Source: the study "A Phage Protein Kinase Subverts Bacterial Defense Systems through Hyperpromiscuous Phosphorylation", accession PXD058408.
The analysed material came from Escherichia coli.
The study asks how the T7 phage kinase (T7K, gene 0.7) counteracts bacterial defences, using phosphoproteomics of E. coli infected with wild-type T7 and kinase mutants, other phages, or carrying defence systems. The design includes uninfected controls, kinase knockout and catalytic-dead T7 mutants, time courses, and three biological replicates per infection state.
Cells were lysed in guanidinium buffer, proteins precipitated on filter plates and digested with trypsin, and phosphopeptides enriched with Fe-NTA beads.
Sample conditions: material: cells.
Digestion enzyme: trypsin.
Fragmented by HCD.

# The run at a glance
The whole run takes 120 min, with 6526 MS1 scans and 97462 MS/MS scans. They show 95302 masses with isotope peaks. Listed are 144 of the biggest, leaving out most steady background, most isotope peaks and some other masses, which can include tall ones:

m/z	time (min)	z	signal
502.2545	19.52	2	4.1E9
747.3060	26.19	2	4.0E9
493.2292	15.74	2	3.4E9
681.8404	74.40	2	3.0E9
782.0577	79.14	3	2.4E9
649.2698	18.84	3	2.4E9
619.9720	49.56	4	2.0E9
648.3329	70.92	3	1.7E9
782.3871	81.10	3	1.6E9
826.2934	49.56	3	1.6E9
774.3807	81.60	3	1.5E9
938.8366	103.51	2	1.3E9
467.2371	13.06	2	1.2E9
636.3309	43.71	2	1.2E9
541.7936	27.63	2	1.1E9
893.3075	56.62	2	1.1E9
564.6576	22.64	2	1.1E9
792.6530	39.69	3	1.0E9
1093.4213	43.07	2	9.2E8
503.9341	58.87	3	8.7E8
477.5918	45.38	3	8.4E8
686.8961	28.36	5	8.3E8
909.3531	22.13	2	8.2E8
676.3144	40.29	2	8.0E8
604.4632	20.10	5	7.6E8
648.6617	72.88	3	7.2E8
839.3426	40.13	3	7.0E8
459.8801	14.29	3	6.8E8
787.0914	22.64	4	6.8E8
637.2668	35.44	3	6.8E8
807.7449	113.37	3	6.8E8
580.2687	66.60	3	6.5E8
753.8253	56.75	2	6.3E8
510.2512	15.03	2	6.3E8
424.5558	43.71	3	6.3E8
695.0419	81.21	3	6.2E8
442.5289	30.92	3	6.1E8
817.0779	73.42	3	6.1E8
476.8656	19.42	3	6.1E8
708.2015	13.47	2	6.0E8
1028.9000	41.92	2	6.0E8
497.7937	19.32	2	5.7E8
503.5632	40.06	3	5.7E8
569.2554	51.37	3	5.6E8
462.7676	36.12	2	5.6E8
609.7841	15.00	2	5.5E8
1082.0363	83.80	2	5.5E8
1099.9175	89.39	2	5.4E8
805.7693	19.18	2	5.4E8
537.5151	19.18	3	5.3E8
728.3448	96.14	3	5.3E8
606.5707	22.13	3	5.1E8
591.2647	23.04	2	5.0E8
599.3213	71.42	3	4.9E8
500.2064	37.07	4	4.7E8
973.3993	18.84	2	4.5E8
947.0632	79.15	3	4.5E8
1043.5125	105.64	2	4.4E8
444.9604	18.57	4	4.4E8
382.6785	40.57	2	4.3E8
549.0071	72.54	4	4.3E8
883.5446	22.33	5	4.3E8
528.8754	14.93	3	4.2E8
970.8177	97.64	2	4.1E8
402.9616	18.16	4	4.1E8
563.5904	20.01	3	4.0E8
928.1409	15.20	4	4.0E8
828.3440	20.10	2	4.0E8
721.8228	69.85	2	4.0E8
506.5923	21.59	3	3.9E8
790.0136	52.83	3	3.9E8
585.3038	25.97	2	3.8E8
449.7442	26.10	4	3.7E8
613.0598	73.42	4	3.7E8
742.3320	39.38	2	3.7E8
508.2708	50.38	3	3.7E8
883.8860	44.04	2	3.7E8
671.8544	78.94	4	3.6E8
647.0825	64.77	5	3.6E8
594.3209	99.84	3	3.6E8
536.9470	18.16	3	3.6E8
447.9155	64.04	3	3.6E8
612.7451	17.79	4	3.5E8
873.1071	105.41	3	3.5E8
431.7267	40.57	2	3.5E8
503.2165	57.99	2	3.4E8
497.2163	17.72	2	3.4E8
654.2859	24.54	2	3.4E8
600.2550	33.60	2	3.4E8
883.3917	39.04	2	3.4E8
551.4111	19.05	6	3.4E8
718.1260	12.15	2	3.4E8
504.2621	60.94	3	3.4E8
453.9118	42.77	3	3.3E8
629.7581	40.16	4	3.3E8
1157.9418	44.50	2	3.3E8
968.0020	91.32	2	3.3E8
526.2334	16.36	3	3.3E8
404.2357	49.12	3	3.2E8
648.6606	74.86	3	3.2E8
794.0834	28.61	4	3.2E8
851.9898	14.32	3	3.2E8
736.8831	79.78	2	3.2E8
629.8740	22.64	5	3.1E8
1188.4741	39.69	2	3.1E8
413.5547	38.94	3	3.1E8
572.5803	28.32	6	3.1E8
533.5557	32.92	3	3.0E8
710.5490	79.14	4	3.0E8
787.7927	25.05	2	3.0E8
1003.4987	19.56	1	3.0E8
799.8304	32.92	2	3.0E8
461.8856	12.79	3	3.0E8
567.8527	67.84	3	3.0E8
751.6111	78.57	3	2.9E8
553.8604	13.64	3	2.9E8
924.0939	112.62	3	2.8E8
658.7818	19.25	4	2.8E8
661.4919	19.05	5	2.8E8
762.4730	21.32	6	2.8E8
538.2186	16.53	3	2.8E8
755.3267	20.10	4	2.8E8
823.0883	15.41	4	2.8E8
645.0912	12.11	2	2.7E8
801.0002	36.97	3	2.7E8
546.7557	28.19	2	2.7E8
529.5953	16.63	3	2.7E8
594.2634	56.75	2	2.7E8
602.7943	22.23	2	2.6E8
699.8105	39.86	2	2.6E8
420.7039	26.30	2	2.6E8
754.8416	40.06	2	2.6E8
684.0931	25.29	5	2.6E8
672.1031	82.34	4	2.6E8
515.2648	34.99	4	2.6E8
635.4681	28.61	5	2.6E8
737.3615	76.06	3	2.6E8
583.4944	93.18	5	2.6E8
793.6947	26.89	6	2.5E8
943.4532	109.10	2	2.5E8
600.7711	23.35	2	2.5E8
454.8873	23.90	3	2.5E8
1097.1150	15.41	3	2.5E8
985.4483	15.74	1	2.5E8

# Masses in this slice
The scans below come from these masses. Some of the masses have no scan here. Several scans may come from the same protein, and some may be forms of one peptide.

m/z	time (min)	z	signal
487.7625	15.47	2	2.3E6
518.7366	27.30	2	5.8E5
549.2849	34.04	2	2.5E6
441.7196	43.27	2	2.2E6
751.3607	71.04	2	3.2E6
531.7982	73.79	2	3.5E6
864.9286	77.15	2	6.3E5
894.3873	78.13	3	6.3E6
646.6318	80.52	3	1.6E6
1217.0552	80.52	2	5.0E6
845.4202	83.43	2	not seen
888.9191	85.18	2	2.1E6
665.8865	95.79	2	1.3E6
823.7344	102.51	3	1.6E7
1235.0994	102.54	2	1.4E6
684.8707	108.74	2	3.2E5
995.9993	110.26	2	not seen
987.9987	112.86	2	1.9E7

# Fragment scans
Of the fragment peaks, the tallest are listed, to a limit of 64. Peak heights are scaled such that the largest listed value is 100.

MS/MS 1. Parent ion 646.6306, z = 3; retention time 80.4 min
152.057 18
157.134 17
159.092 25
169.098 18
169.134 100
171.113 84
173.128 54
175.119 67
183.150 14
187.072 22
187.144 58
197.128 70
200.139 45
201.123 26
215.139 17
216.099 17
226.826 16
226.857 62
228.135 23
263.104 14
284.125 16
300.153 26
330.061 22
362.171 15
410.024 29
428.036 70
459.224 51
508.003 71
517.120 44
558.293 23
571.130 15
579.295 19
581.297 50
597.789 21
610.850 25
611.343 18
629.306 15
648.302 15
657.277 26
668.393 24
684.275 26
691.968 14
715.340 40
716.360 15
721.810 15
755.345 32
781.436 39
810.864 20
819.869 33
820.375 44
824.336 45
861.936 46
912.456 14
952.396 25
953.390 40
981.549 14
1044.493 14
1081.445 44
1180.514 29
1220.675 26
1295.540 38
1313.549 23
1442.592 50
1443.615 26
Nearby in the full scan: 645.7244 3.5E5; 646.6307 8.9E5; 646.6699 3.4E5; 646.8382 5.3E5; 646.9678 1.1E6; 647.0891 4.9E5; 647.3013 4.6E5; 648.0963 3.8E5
Assigned peaks:
mz,ion
171.113,b2
175.119,y1
459.224,internal PVFD
1442.592,y9
824.336,y4
820.375,y11 2+ iso1
1081.445,y6
953.390,y5
1295.540,y8
819.869,y11 2+
1180.514,y7
300.153,b3
558.293,internal PVFDV
810.864,y11-H2O 2+
284.125,internal GEP
721.810,y9 2+
362.171,internal VFD
Leading candidate: LGEPVFDVQEC[Glutathione]QIR [85%]

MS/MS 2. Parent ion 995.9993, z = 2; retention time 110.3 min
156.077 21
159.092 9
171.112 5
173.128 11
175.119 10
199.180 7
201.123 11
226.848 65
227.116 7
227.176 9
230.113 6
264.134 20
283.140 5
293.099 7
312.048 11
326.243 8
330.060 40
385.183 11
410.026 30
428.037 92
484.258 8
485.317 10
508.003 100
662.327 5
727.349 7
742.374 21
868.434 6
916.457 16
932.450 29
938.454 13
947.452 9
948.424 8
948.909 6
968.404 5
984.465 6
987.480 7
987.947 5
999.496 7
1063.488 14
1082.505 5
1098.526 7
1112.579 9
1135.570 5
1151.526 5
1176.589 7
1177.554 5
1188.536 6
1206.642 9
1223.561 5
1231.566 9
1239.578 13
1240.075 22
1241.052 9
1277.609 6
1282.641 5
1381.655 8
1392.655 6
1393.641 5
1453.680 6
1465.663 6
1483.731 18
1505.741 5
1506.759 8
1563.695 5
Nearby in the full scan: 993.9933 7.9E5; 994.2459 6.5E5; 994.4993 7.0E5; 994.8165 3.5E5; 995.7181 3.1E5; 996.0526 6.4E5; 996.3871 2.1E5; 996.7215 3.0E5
Assigned peaks:
mz,ion
916.457,y8
1063.488,y9
201.123,b2
173.128,a2
1112.579,y10-CH4SO
987.480,prec-NH3 2+
999.496,y9-CH4SO
1176.589,y10
1277.609,y11
1392.655,y12
1282.641,b12-H2O
1505.741,y13
Leading candidate: LSLGDLDTLM[Oxidation]PQDMINAK [45%]; LSLGDLDTLMPQDM[Oxidation]INAK [45%]
Localization is not certain.

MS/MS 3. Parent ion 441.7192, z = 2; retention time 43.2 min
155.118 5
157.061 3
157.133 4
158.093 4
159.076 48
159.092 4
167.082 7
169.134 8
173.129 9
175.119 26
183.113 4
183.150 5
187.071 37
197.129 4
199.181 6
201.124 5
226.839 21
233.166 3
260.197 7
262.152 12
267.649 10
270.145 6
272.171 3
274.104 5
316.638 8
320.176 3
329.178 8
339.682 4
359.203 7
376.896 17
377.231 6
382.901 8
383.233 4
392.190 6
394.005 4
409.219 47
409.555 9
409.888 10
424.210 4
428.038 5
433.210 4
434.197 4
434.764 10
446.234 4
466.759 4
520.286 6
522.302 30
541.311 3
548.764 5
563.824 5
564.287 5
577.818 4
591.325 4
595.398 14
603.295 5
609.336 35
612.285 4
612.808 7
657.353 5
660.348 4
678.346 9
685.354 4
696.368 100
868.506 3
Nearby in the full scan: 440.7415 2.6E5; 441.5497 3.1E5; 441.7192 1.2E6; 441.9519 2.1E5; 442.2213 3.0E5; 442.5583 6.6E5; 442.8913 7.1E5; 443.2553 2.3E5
Assigned peaks:
mz,ion
696.368,y6
159.076,a2
409.219,y3
187.071,b2
609.336,y5
522.302,y4
175.119,y1
262.152,y2
173.129,internal SL-CO
392.190,y3-NH3
201.124,internal SL
274.104,b3
158.093,y1-NH3
433.210,prec-NH3 2+
339.682,y6-H2O 2+
183.113,internal SL-H2O
591.325,y5-H2O
Leading candidate: GESSLFSR [99%]

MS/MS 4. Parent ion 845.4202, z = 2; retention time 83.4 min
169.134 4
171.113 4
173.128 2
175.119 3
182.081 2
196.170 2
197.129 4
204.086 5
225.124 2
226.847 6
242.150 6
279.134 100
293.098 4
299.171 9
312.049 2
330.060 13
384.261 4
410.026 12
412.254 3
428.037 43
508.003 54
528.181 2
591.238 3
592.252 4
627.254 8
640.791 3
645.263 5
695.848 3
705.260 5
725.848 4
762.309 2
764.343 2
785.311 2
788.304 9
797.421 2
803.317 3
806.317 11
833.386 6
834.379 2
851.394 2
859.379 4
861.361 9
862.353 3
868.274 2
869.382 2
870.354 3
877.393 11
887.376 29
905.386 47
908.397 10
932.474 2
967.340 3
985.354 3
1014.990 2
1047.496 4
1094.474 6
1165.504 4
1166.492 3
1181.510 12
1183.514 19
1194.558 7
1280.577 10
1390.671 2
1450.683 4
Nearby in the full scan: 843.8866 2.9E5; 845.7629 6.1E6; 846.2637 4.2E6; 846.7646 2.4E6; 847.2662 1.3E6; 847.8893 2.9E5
Relative to scan 1, the neutral mass is about 248.04 Da lighter. The peaks in common include scan 1's b2 and y1. Shifted by that mass, divided by the ion's charge: scan 1's y6 to 833.386, y7 to 932.474, y8 to 1047.496, y9 to 1194.558, y11 2+ to 695.848.
Assigned peaks:
mz,ion
1194.558,y9
833.386,y6
1047.496,y8
171.113,b2
175.119,y1
695.848,y11 2+
932.474,y7
1390.671,y11
Leading candidate: LGEPVFDVQEC[Carbamidomethyl]QIR [90%]

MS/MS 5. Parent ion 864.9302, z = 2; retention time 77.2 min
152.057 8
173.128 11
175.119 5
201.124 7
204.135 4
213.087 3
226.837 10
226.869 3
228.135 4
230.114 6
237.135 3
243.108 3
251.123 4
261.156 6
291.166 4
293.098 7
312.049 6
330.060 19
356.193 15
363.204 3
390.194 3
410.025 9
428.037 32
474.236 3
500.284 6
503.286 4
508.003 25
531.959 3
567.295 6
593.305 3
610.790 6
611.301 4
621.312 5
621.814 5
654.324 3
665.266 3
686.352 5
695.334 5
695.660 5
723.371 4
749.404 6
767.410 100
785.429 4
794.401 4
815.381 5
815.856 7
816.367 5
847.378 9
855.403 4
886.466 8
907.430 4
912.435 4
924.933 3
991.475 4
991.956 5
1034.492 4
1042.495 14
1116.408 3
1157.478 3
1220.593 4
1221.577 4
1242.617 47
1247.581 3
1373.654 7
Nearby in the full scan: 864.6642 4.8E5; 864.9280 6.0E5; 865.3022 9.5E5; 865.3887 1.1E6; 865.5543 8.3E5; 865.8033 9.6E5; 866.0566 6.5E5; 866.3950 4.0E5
Assigned peaks:
mz,ion
1242.617,y11
356.193,b3
886.466,y8
1373.654,y12
500.284,y4
175.119,y1
621.814,y11 2+
686.352,y6
228.135,b2
Leading candidate: INQMPC[Carbamidomethyl]VSLGEPVER [99%]

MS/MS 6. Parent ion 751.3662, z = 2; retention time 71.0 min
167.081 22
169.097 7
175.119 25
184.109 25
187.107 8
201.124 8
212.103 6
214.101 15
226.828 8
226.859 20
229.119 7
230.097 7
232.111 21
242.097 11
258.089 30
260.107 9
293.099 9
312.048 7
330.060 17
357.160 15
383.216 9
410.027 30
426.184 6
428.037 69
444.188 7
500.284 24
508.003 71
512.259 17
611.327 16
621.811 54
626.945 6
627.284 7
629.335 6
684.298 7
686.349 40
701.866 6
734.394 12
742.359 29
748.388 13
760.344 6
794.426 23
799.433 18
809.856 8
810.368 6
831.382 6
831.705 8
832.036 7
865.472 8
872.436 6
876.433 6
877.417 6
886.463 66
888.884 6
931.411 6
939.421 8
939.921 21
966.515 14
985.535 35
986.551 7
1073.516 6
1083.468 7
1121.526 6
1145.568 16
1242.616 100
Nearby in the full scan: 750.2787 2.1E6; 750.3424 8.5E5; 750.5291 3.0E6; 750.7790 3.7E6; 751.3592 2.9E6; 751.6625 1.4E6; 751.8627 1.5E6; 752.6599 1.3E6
Compared with scan 5, this peptide measures about 227.13 Da lighter. Recurring here: that scan's y1, y4, y6, y8, y11 and y11 2+.
Assigned peaks:
mz,ion
1242.616,y11
886.463,y8
621.811,y11 2+
686.349,y6
985.535,y9
258.089,internal PC[Carbamidomethyl]
742.359,prec-H2O 2+
175.119,y1
500.284,y4
232.111,a2
799.433,y7
1145.568,y10
357.160,b3
242.097,b2-H2O
260.107,b2
187.107,internal VS
201.124,internal SL
169.097,internal VS-H2O
229.119,internal VE
230.097,internal PC[Carbamidomethyl]-CO
Leading candidate: QMPC[Carbamidomethyl]VSLGEPVER [99%]

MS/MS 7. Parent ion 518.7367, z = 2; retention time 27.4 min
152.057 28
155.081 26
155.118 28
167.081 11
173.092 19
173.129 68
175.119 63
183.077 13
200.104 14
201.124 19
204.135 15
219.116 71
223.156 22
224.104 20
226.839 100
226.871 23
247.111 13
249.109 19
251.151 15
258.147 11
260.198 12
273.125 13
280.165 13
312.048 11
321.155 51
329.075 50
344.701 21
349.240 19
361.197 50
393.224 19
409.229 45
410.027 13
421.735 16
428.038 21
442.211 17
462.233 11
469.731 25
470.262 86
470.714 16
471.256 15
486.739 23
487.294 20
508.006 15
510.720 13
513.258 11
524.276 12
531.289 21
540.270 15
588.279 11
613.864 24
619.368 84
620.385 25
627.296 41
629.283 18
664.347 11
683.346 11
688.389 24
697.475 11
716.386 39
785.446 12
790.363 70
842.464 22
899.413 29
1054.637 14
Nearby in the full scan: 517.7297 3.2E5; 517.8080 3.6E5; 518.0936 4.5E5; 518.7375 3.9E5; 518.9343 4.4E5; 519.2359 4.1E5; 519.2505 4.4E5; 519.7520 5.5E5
Assigned peaks:
mz,ion
219.116,a2
790.363,y6
627.296,y5
486.739,prec-CH4SO 2+
540.270,y4
247.111,b2
258.147,y2-H2O
Leading candidate: M[Oxidation]VYSYTEK [90%]

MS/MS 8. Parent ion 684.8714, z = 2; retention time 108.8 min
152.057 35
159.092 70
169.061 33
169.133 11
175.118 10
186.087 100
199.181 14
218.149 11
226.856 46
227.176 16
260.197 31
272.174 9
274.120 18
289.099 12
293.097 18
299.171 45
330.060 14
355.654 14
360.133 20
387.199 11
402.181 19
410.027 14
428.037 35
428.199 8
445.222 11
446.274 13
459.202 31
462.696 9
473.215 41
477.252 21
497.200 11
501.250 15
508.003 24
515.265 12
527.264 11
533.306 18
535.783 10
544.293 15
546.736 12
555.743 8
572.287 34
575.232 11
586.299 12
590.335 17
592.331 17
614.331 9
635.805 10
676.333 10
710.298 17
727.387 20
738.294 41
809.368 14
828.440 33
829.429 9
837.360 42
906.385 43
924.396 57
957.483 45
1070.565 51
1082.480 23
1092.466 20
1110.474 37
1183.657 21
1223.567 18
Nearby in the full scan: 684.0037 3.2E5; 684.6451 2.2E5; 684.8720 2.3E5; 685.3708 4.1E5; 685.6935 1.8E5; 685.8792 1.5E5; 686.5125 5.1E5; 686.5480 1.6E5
Assigned peaks:
mz,ion
186.087,b2
1070.565,y10
957.483,y9
299.171,b3
828.440,y8
169.061,b2-NH3
477.252,y5
1183.657,y11
727.387,y7
274.120,internal MAA
590.335,y6
592.331,y11 2+
527.264,y10-NH3 2+
218.149,y2
535.783,y10 2+
Leading candidate: GQILETHLGMAAK [99%]

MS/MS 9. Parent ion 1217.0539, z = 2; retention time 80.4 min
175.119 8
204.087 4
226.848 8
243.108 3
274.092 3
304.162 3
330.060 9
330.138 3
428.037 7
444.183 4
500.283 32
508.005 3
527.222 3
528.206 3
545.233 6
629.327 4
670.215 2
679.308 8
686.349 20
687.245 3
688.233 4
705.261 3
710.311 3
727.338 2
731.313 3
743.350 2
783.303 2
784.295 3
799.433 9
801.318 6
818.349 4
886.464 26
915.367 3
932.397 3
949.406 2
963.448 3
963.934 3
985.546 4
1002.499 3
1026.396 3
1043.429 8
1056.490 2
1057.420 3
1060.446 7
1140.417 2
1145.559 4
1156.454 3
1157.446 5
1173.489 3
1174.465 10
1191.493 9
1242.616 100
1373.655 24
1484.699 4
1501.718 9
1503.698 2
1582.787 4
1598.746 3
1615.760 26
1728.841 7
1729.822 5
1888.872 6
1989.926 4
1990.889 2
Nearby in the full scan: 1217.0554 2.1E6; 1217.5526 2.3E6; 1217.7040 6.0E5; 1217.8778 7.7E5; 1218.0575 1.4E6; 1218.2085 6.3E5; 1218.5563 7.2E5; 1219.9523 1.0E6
Relative to scan 5, the neutral mass is about 704.25 Da heavier. The peaks in common include scan 5's y1, y4, y6, y8, y11 and y12. Shifted by that mass: that scan's b2 to 932.397 (b8 here), b3 to 1060.446 (b9 here).
Assigned peaks:
mz,ion
1242.616,y11
500.283,y4
886.464,y8
1615.760,y14
1373.655,y12
686.349,y6
1174.465,b10-NH3
1501.718,y13
799.433,y7
1191.493,b10
175.119,y1
1043.429,b9-NH3
1728.841,y15
1060.446,b9
1888.872,y16
545.233,b5
801.318,b7-NH3
818.349,b7
1989.926,y17
1145.559,y10
688.233,b6-NH3
1484.699,y13-NH3
629.327,y5
444.183,b4
1598.746,y14-NH3
528.206,b5-NH3
932.397,b8
243.108,internal NQ
304.162,y2
705.261,b6
527.222,b5-H2O
915.367,b8-NH3
1173.489,b10-H2O
330.138,b3
687.245,b6-H2O
Leading candidate: SNQNTC[Carbamidomethyl]INQMPC[Carbamidomethyl]VSLGEPVER [99%]

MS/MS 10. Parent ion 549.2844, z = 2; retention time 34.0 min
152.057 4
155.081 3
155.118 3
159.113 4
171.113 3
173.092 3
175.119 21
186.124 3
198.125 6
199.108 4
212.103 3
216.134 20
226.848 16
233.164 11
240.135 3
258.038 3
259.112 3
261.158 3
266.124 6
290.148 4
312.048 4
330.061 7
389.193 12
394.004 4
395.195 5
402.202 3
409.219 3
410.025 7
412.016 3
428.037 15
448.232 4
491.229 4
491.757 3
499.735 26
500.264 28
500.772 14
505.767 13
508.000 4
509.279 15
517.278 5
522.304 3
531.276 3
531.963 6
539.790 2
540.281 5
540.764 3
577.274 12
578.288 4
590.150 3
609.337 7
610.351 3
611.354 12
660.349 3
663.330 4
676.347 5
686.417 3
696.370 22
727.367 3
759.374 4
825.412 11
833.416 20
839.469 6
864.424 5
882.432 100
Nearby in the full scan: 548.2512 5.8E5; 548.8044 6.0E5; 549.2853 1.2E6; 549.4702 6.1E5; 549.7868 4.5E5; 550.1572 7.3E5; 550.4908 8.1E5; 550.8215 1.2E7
Compared with scan 3, the neutral mass is about 215.13 Da heavier. Recurring here: scan 3's y1, y3, y4, y5 and y6. Shifted by that mass: that scan's b2 to 402.202 (b4 here).
Assigned peaks:
mz,ion
882.432,y8
696.370,y6
175.119,y1
216.134,b2
505.767,y9 2+
825.412,y7
233.164,internal LF-CO
609.337,y5
198.125,b2-H2O
540.281,prec-H2O 2+
864.424,y8-H2O
199.108,b2-NH3
186.124,internal KG
261.158,internal LF
409.219,y3
402.202,b4
522.304,y4
540.764,prec-NH3 2+
Leading candidate: SKGESSLFSR [99%]

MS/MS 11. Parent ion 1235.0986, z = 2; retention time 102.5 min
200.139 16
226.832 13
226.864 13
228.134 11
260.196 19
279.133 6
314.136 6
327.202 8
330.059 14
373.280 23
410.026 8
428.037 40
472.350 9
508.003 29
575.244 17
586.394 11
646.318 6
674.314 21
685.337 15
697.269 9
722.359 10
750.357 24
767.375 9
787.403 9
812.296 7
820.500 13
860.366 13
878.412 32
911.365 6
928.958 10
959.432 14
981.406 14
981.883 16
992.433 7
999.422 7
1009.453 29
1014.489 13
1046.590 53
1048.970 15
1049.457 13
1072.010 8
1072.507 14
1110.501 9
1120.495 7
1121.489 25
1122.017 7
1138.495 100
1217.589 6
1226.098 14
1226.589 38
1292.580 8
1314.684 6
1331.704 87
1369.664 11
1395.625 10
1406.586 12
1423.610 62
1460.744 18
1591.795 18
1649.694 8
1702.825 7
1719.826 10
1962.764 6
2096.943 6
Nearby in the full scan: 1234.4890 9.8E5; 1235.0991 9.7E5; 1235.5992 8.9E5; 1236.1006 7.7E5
Assigned peaks:
mz,ion
1138.495,b10
1331.704,y12
1423.610,b13
1046.590,y9
1226.589,prec-NH3 2+
878.412,b8
1009.453,b9
750.357,b7
373.280,y3
674.314,internal PESFNV
260.196,y2
1460.744,y13
1591.795,y14
575.244,internal PESFN
200.139,a2
1048.970,b19 2+
1226.098,prec-H2O 2+
1072.507,y19 2+ iso1
1014.489,y18 2+
860.366,b16-NH3 2+
820.500,y7
1406.586,b13-NH3
586.394,y5
228.134,b2
722.359,y13-NH3 2+
1719.826,y15
928.958,y16 2+
787.403,y14-H2O 2+
472.350,y4
1110.501,a10
327.202,b3
1072.010,y19 2+
1292.580,b12
1649.694,b15
1702.825,y15-NH3
992.433,b9-NH3
999.422,b18 2+
1120.495,b10-H2O
2096.943,b19
314.136,internal PES
1314.684,y12-NH3
Leading candidate: NIVDGNHQMEPGMPESFNVLLK [99%]

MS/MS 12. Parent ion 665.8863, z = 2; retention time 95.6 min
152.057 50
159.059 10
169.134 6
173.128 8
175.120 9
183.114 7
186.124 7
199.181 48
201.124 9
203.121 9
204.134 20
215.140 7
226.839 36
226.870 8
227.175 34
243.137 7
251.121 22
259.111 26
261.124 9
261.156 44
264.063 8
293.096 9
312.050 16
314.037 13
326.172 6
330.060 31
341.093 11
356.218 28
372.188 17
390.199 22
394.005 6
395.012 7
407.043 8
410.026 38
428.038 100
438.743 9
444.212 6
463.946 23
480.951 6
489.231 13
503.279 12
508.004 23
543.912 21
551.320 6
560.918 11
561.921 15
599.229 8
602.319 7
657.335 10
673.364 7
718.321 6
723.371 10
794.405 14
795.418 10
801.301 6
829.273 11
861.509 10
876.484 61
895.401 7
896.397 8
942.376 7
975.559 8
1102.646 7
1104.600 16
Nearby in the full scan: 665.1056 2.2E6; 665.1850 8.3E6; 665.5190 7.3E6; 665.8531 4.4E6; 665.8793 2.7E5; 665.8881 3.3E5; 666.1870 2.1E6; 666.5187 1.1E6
Assigned peaks:
mz,ion
876.484,y8
199.181,a2
227.175,b2
356.218,b3
204.134,y2
1104.600,y10
489.231,internal PVEY
438.743,y8 2+
975.559,y9
186.124,y2-H2O
602.319,internal PVEYI
551.320,y5
326.172,internal EVP
Leading candidate: LIEVPVEYIAGK [90%]

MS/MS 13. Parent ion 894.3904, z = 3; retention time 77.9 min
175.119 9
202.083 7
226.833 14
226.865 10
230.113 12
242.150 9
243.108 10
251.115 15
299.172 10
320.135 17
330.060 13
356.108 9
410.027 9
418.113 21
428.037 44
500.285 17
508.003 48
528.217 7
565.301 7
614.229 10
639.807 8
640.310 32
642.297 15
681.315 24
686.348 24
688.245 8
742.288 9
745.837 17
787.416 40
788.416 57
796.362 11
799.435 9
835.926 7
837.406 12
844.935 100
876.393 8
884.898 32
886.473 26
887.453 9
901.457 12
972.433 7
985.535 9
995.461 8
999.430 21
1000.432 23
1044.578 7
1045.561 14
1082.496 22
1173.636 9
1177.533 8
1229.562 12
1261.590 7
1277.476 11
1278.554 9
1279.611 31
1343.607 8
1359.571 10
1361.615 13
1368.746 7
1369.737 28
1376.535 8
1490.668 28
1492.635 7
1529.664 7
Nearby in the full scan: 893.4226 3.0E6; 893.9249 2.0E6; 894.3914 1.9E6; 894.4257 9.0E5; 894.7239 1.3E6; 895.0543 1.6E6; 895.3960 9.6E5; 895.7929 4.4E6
Assigned peaks:
mz,ion
1490.668,y11
886.473,y8
686.348,y6
500.285,y4
745.837,y11 2+
985.535,y9
175.119,y1
799.435,y7
688.245,b6-NH3
202.083,b2
Leading candidate: SNQNTC[Carbamidomethyl]INQMPC[Glutathione]VSLGEPVER [40%]

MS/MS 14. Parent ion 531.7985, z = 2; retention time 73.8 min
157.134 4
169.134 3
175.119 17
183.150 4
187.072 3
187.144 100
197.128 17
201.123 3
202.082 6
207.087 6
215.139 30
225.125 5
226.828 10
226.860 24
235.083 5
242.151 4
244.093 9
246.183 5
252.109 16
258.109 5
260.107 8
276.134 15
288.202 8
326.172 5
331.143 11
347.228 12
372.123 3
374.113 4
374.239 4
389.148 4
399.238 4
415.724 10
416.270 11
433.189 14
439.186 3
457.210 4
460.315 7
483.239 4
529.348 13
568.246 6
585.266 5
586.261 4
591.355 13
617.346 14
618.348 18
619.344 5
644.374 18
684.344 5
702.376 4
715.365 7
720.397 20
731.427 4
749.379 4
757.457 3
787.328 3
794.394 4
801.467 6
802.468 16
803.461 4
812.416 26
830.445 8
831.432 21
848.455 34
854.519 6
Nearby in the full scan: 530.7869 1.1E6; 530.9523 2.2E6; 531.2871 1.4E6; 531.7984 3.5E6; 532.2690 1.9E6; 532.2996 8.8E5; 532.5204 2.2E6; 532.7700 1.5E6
Assigned peaks:
mz,ion
187.144,a2
848.455,y7
215.139,b2
831.432,y7-NH3
720.397,y6
197.128,b2-H2O
591.355,y5
347.228,y3
415.724,y7-H2O 2+
830.445,y7-H2O
460.315,y4
585.266,b5-H2O
258.109,internal QE
246.183,y2
326.172,b3-NH3
242.151,internal LQ
586.261,b5-NH3
389.148,internal QEM
201.123,internal TV
Leading candidate: TLQEMLTVK [99%]

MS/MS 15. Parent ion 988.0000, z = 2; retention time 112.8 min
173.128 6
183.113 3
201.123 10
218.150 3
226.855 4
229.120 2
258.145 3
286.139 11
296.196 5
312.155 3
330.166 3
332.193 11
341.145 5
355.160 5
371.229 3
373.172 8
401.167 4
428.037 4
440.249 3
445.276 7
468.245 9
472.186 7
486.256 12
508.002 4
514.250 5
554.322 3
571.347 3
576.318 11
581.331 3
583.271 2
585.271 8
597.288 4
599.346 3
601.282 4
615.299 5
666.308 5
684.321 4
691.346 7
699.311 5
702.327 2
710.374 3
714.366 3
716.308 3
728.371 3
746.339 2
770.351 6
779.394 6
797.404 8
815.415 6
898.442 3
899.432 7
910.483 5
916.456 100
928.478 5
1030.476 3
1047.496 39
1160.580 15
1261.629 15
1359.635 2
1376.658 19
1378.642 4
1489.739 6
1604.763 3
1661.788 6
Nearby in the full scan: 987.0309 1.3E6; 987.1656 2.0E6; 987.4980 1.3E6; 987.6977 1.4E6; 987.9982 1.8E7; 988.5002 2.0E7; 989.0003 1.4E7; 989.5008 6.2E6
Assigned peaks:
mz,ion
916.456,y8
1047.496,y9
1376.658,y12
1261.629,y11
1160.580,y10
486.256,b5
332.193,y3
576.318,y5
286.139,internal LGD
201.123,b2
468.245,b5-H2O
797.404,b8-H2O
585.271,internal PQDMI
373.172,internal SLGD
691.346,y6
472.186,internal MPQD
899.432,y8-NH3
445.276,y4
1489.739,y13
815.415,b8
1661.788,y15
173.128,a2
341.145,internal PQD
296.196,b3-H2O
699.311,internal PQDMIN
910.483,b9-H2O
401.167,internal GDLD
371.229,b4
581.331,b6-H2O
218.150,y2
714.366,b7
1604.763,y14
1030.476,y9-NH3
330.166,internal LDT
183.113,b2-H2O
312.155,internal LDT-H2O
898.442,y8-H2O
258.145,internal SLG
229.120,internal DL
1359.635,y12-NH3
Leading candidate: LSLGDLDTLMPQDMINAK [99%]

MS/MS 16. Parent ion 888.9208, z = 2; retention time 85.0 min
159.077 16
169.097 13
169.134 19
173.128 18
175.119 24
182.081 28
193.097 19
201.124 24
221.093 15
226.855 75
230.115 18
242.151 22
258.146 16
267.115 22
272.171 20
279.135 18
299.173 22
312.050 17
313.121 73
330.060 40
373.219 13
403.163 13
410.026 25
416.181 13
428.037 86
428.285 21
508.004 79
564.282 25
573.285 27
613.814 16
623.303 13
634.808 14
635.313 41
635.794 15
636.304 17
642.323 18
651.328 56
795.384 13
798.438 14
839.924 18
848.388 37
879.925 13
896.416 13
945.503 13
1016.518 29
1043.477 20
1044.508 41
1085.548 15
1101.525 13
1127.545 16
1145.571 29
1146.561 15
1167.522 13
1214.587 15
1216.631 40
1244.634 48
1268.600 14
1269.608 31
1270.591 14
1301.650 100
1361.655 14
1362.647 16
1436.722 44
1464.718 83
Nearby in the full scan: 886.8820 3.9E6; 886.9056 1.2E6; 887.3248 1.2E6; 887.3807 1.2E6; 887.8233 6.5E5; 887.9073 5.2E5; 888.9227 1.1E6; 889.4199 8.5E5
Assigned peaks:
mz,ion
1301.650,b12
1464.718,b13
313.121,y2
651.328,b12 2+
1244.634,b11
1436.722,a13
1044.508,b9
1216.631,a11
848.388,b7
1145.571,b10
1016.518,a9
182.081,y1
573.285,b10 2+
564.282,b10-H2O 2+
642.323,b12-H2O 2+
1127.545,b10-H2O
258.146,internal TVG
1362.647,y11 iso1
613.814,b11-H2O 2+
159.077,b2
1214.587,y10
1085.548,y9
1361.655,y11
416.181,b4
Leading candidate: TGEQFERPVTVGYMY [99%]

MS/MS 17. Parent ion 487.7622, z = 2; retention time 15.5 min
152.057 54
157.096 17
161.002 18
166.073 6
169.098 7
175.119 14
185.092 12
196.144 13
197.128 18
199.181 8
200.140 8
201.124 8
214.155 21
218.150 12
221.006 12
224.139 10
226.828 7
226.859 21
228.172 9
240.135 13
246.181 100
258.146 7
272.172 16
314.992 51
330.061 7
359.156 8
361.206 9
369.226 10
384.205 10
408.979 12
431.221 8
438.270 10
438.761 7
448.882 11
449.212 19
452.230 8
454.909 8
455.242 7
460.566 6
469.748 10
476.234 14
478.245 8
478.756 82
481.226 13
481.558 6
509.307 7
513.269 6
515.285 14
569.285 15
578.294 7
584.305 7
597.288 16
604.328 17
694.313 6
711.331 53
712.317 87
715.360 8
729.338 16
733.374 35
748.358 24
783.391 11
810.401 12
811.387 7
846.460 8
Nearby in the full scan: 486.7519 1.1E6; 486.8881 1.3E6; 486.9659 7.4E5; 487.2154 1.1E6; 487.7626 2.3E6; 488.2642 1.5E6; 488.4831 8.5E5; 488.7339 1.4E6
Assigned peaks:
mz,ion
246.181,y2
712.317,b6-NH3
478.756,prec-H2O 2+
711.331,b6-H2O
733.374,y6
214.155,a2
604.328,y5
729.338,b6
597.288,b5-NH3
476.234,y4
240.135,internal EK-H2O
810.401,b7-H2O
224.139,b2-H2O
361.206,y3
228.172,y2-H2O
359.156,internal KDD
715.360,y6-H2O
846.460,y7
258.146,internal EK
811.387,b7-NH3
Leading candidate: QLEKDDVK [99%]

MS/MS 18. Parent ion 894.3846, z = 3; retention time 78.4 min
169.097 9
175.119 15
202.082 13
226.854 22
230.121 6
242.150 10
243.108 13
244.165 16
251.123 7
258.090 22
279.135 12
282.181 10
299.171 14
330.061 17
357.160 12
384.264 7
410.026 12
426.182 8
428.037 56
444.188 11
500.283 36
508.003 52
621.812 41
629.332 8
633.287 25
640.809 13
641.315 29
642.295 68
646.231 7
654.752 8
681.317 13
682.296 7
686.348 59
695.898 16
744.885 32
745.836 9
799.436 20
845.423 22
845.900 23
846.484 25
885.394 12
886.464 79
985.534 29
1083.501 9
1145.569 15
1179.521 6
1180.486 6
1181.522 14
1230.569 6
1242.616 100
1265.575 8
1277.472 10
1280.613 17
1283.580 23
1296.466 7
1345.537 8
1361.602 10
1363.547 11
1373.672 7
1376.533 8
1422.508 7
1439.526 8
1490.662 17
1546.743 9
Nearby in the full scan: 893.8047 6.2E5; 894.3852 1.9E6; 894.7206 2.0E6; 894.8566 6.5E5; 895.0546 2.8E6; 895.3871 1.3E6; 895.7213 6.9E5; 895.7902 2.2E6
Relative to scan 9, the neutral mass is about 248.04 Da heavier. Shared peaks include scan 9's y4, y5, y6, y7, y8, y10, y11 and y12. Shifted by that mass: that scan's b10 to 1439.526.
Assigned peaks:
mz,ion
1242.616,y11
886.464,y8
686.348,y6
621.812,y11 2+
500.283,y4
985.534,y9
799.436,y7
1145.569,y10
175.119,y1
202.082,b2
357.160,internal QMP
444.188,b4
629.332,y5
1439.526,b10
1373.672,y12
1422.508,b10-NH3
Leading candidate: SNQNTC[Glutathione]INQMPC[Carbamidomethyl]VSLGEPVER [85%]

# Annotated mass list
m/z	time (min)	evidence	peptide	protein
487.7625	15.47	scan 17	QLEKDDVK	rpoB
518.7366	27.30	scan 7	M[Oxidation]VYSYTEK	rpoB
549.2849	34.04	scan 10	SKGESSLFSR	rpoB
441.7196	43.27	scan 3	GESSLFSR	rpoB
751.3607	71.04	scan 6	QMPC[Carbamidomethyl]VSLGEPVER	rpoB
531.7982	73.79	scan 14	TLQEMLTVK	rpoB
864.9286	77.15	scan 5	INQMPC[Carbamidomethyl]VSLGEPVER	rpoB
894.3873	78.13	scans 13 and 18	SNQNTC[Glutathione]INQMPC[Carbamidomethyl]VSLGEPVER	rpoB
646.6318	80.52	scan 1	LGEPVFDVQEC[Glutathione]QIR	rpoB
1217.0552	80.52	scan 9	SNQNTC[Carbamidomethyl]INQMPC[Carbamidomethyl]VSLGEPVER	rpoB
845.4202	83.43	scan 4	LGEPVFDVQEC[Carbamidomethyl]QIR	rpoB
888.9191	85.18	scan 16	TGEQFERPVTVGYMY	rpoB
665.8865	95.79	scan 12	LIEVPVEYIAGK	rpoB
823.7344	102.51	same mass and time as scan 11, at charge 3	NIVDGNHQMEPGMPESFNVLLK	rpoB
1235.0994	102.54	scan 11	NIVDGNHQMEPGMPESFNVLLK	rpoB
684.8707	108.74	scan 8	GQILETHLGMAAK	rpoB
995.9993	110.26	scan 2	LSLGDLDTLM[Oxidation]PQDMINAK (site uncertain)	rpoB
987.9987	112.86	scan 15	LSLGDLDTLMPQDMINAK	rpoB

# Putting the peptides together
- Scans 1, 2, 3, 4, 5, 6, 7, 8, 9, 10, 11, 12, 14, 15, 16, 17 and 18: 14 peptides of DNA-directed RNA polymerase subunit beta (rpoB, P0A8V4). These scans cover residues 1-8, 75-88, 276-295, 479-496, 638-647, 759-779, 1110-1122, 1217-1231, 1286-1294 and 1307-1328 of its 1342 residues. Scan 13 may belong here too.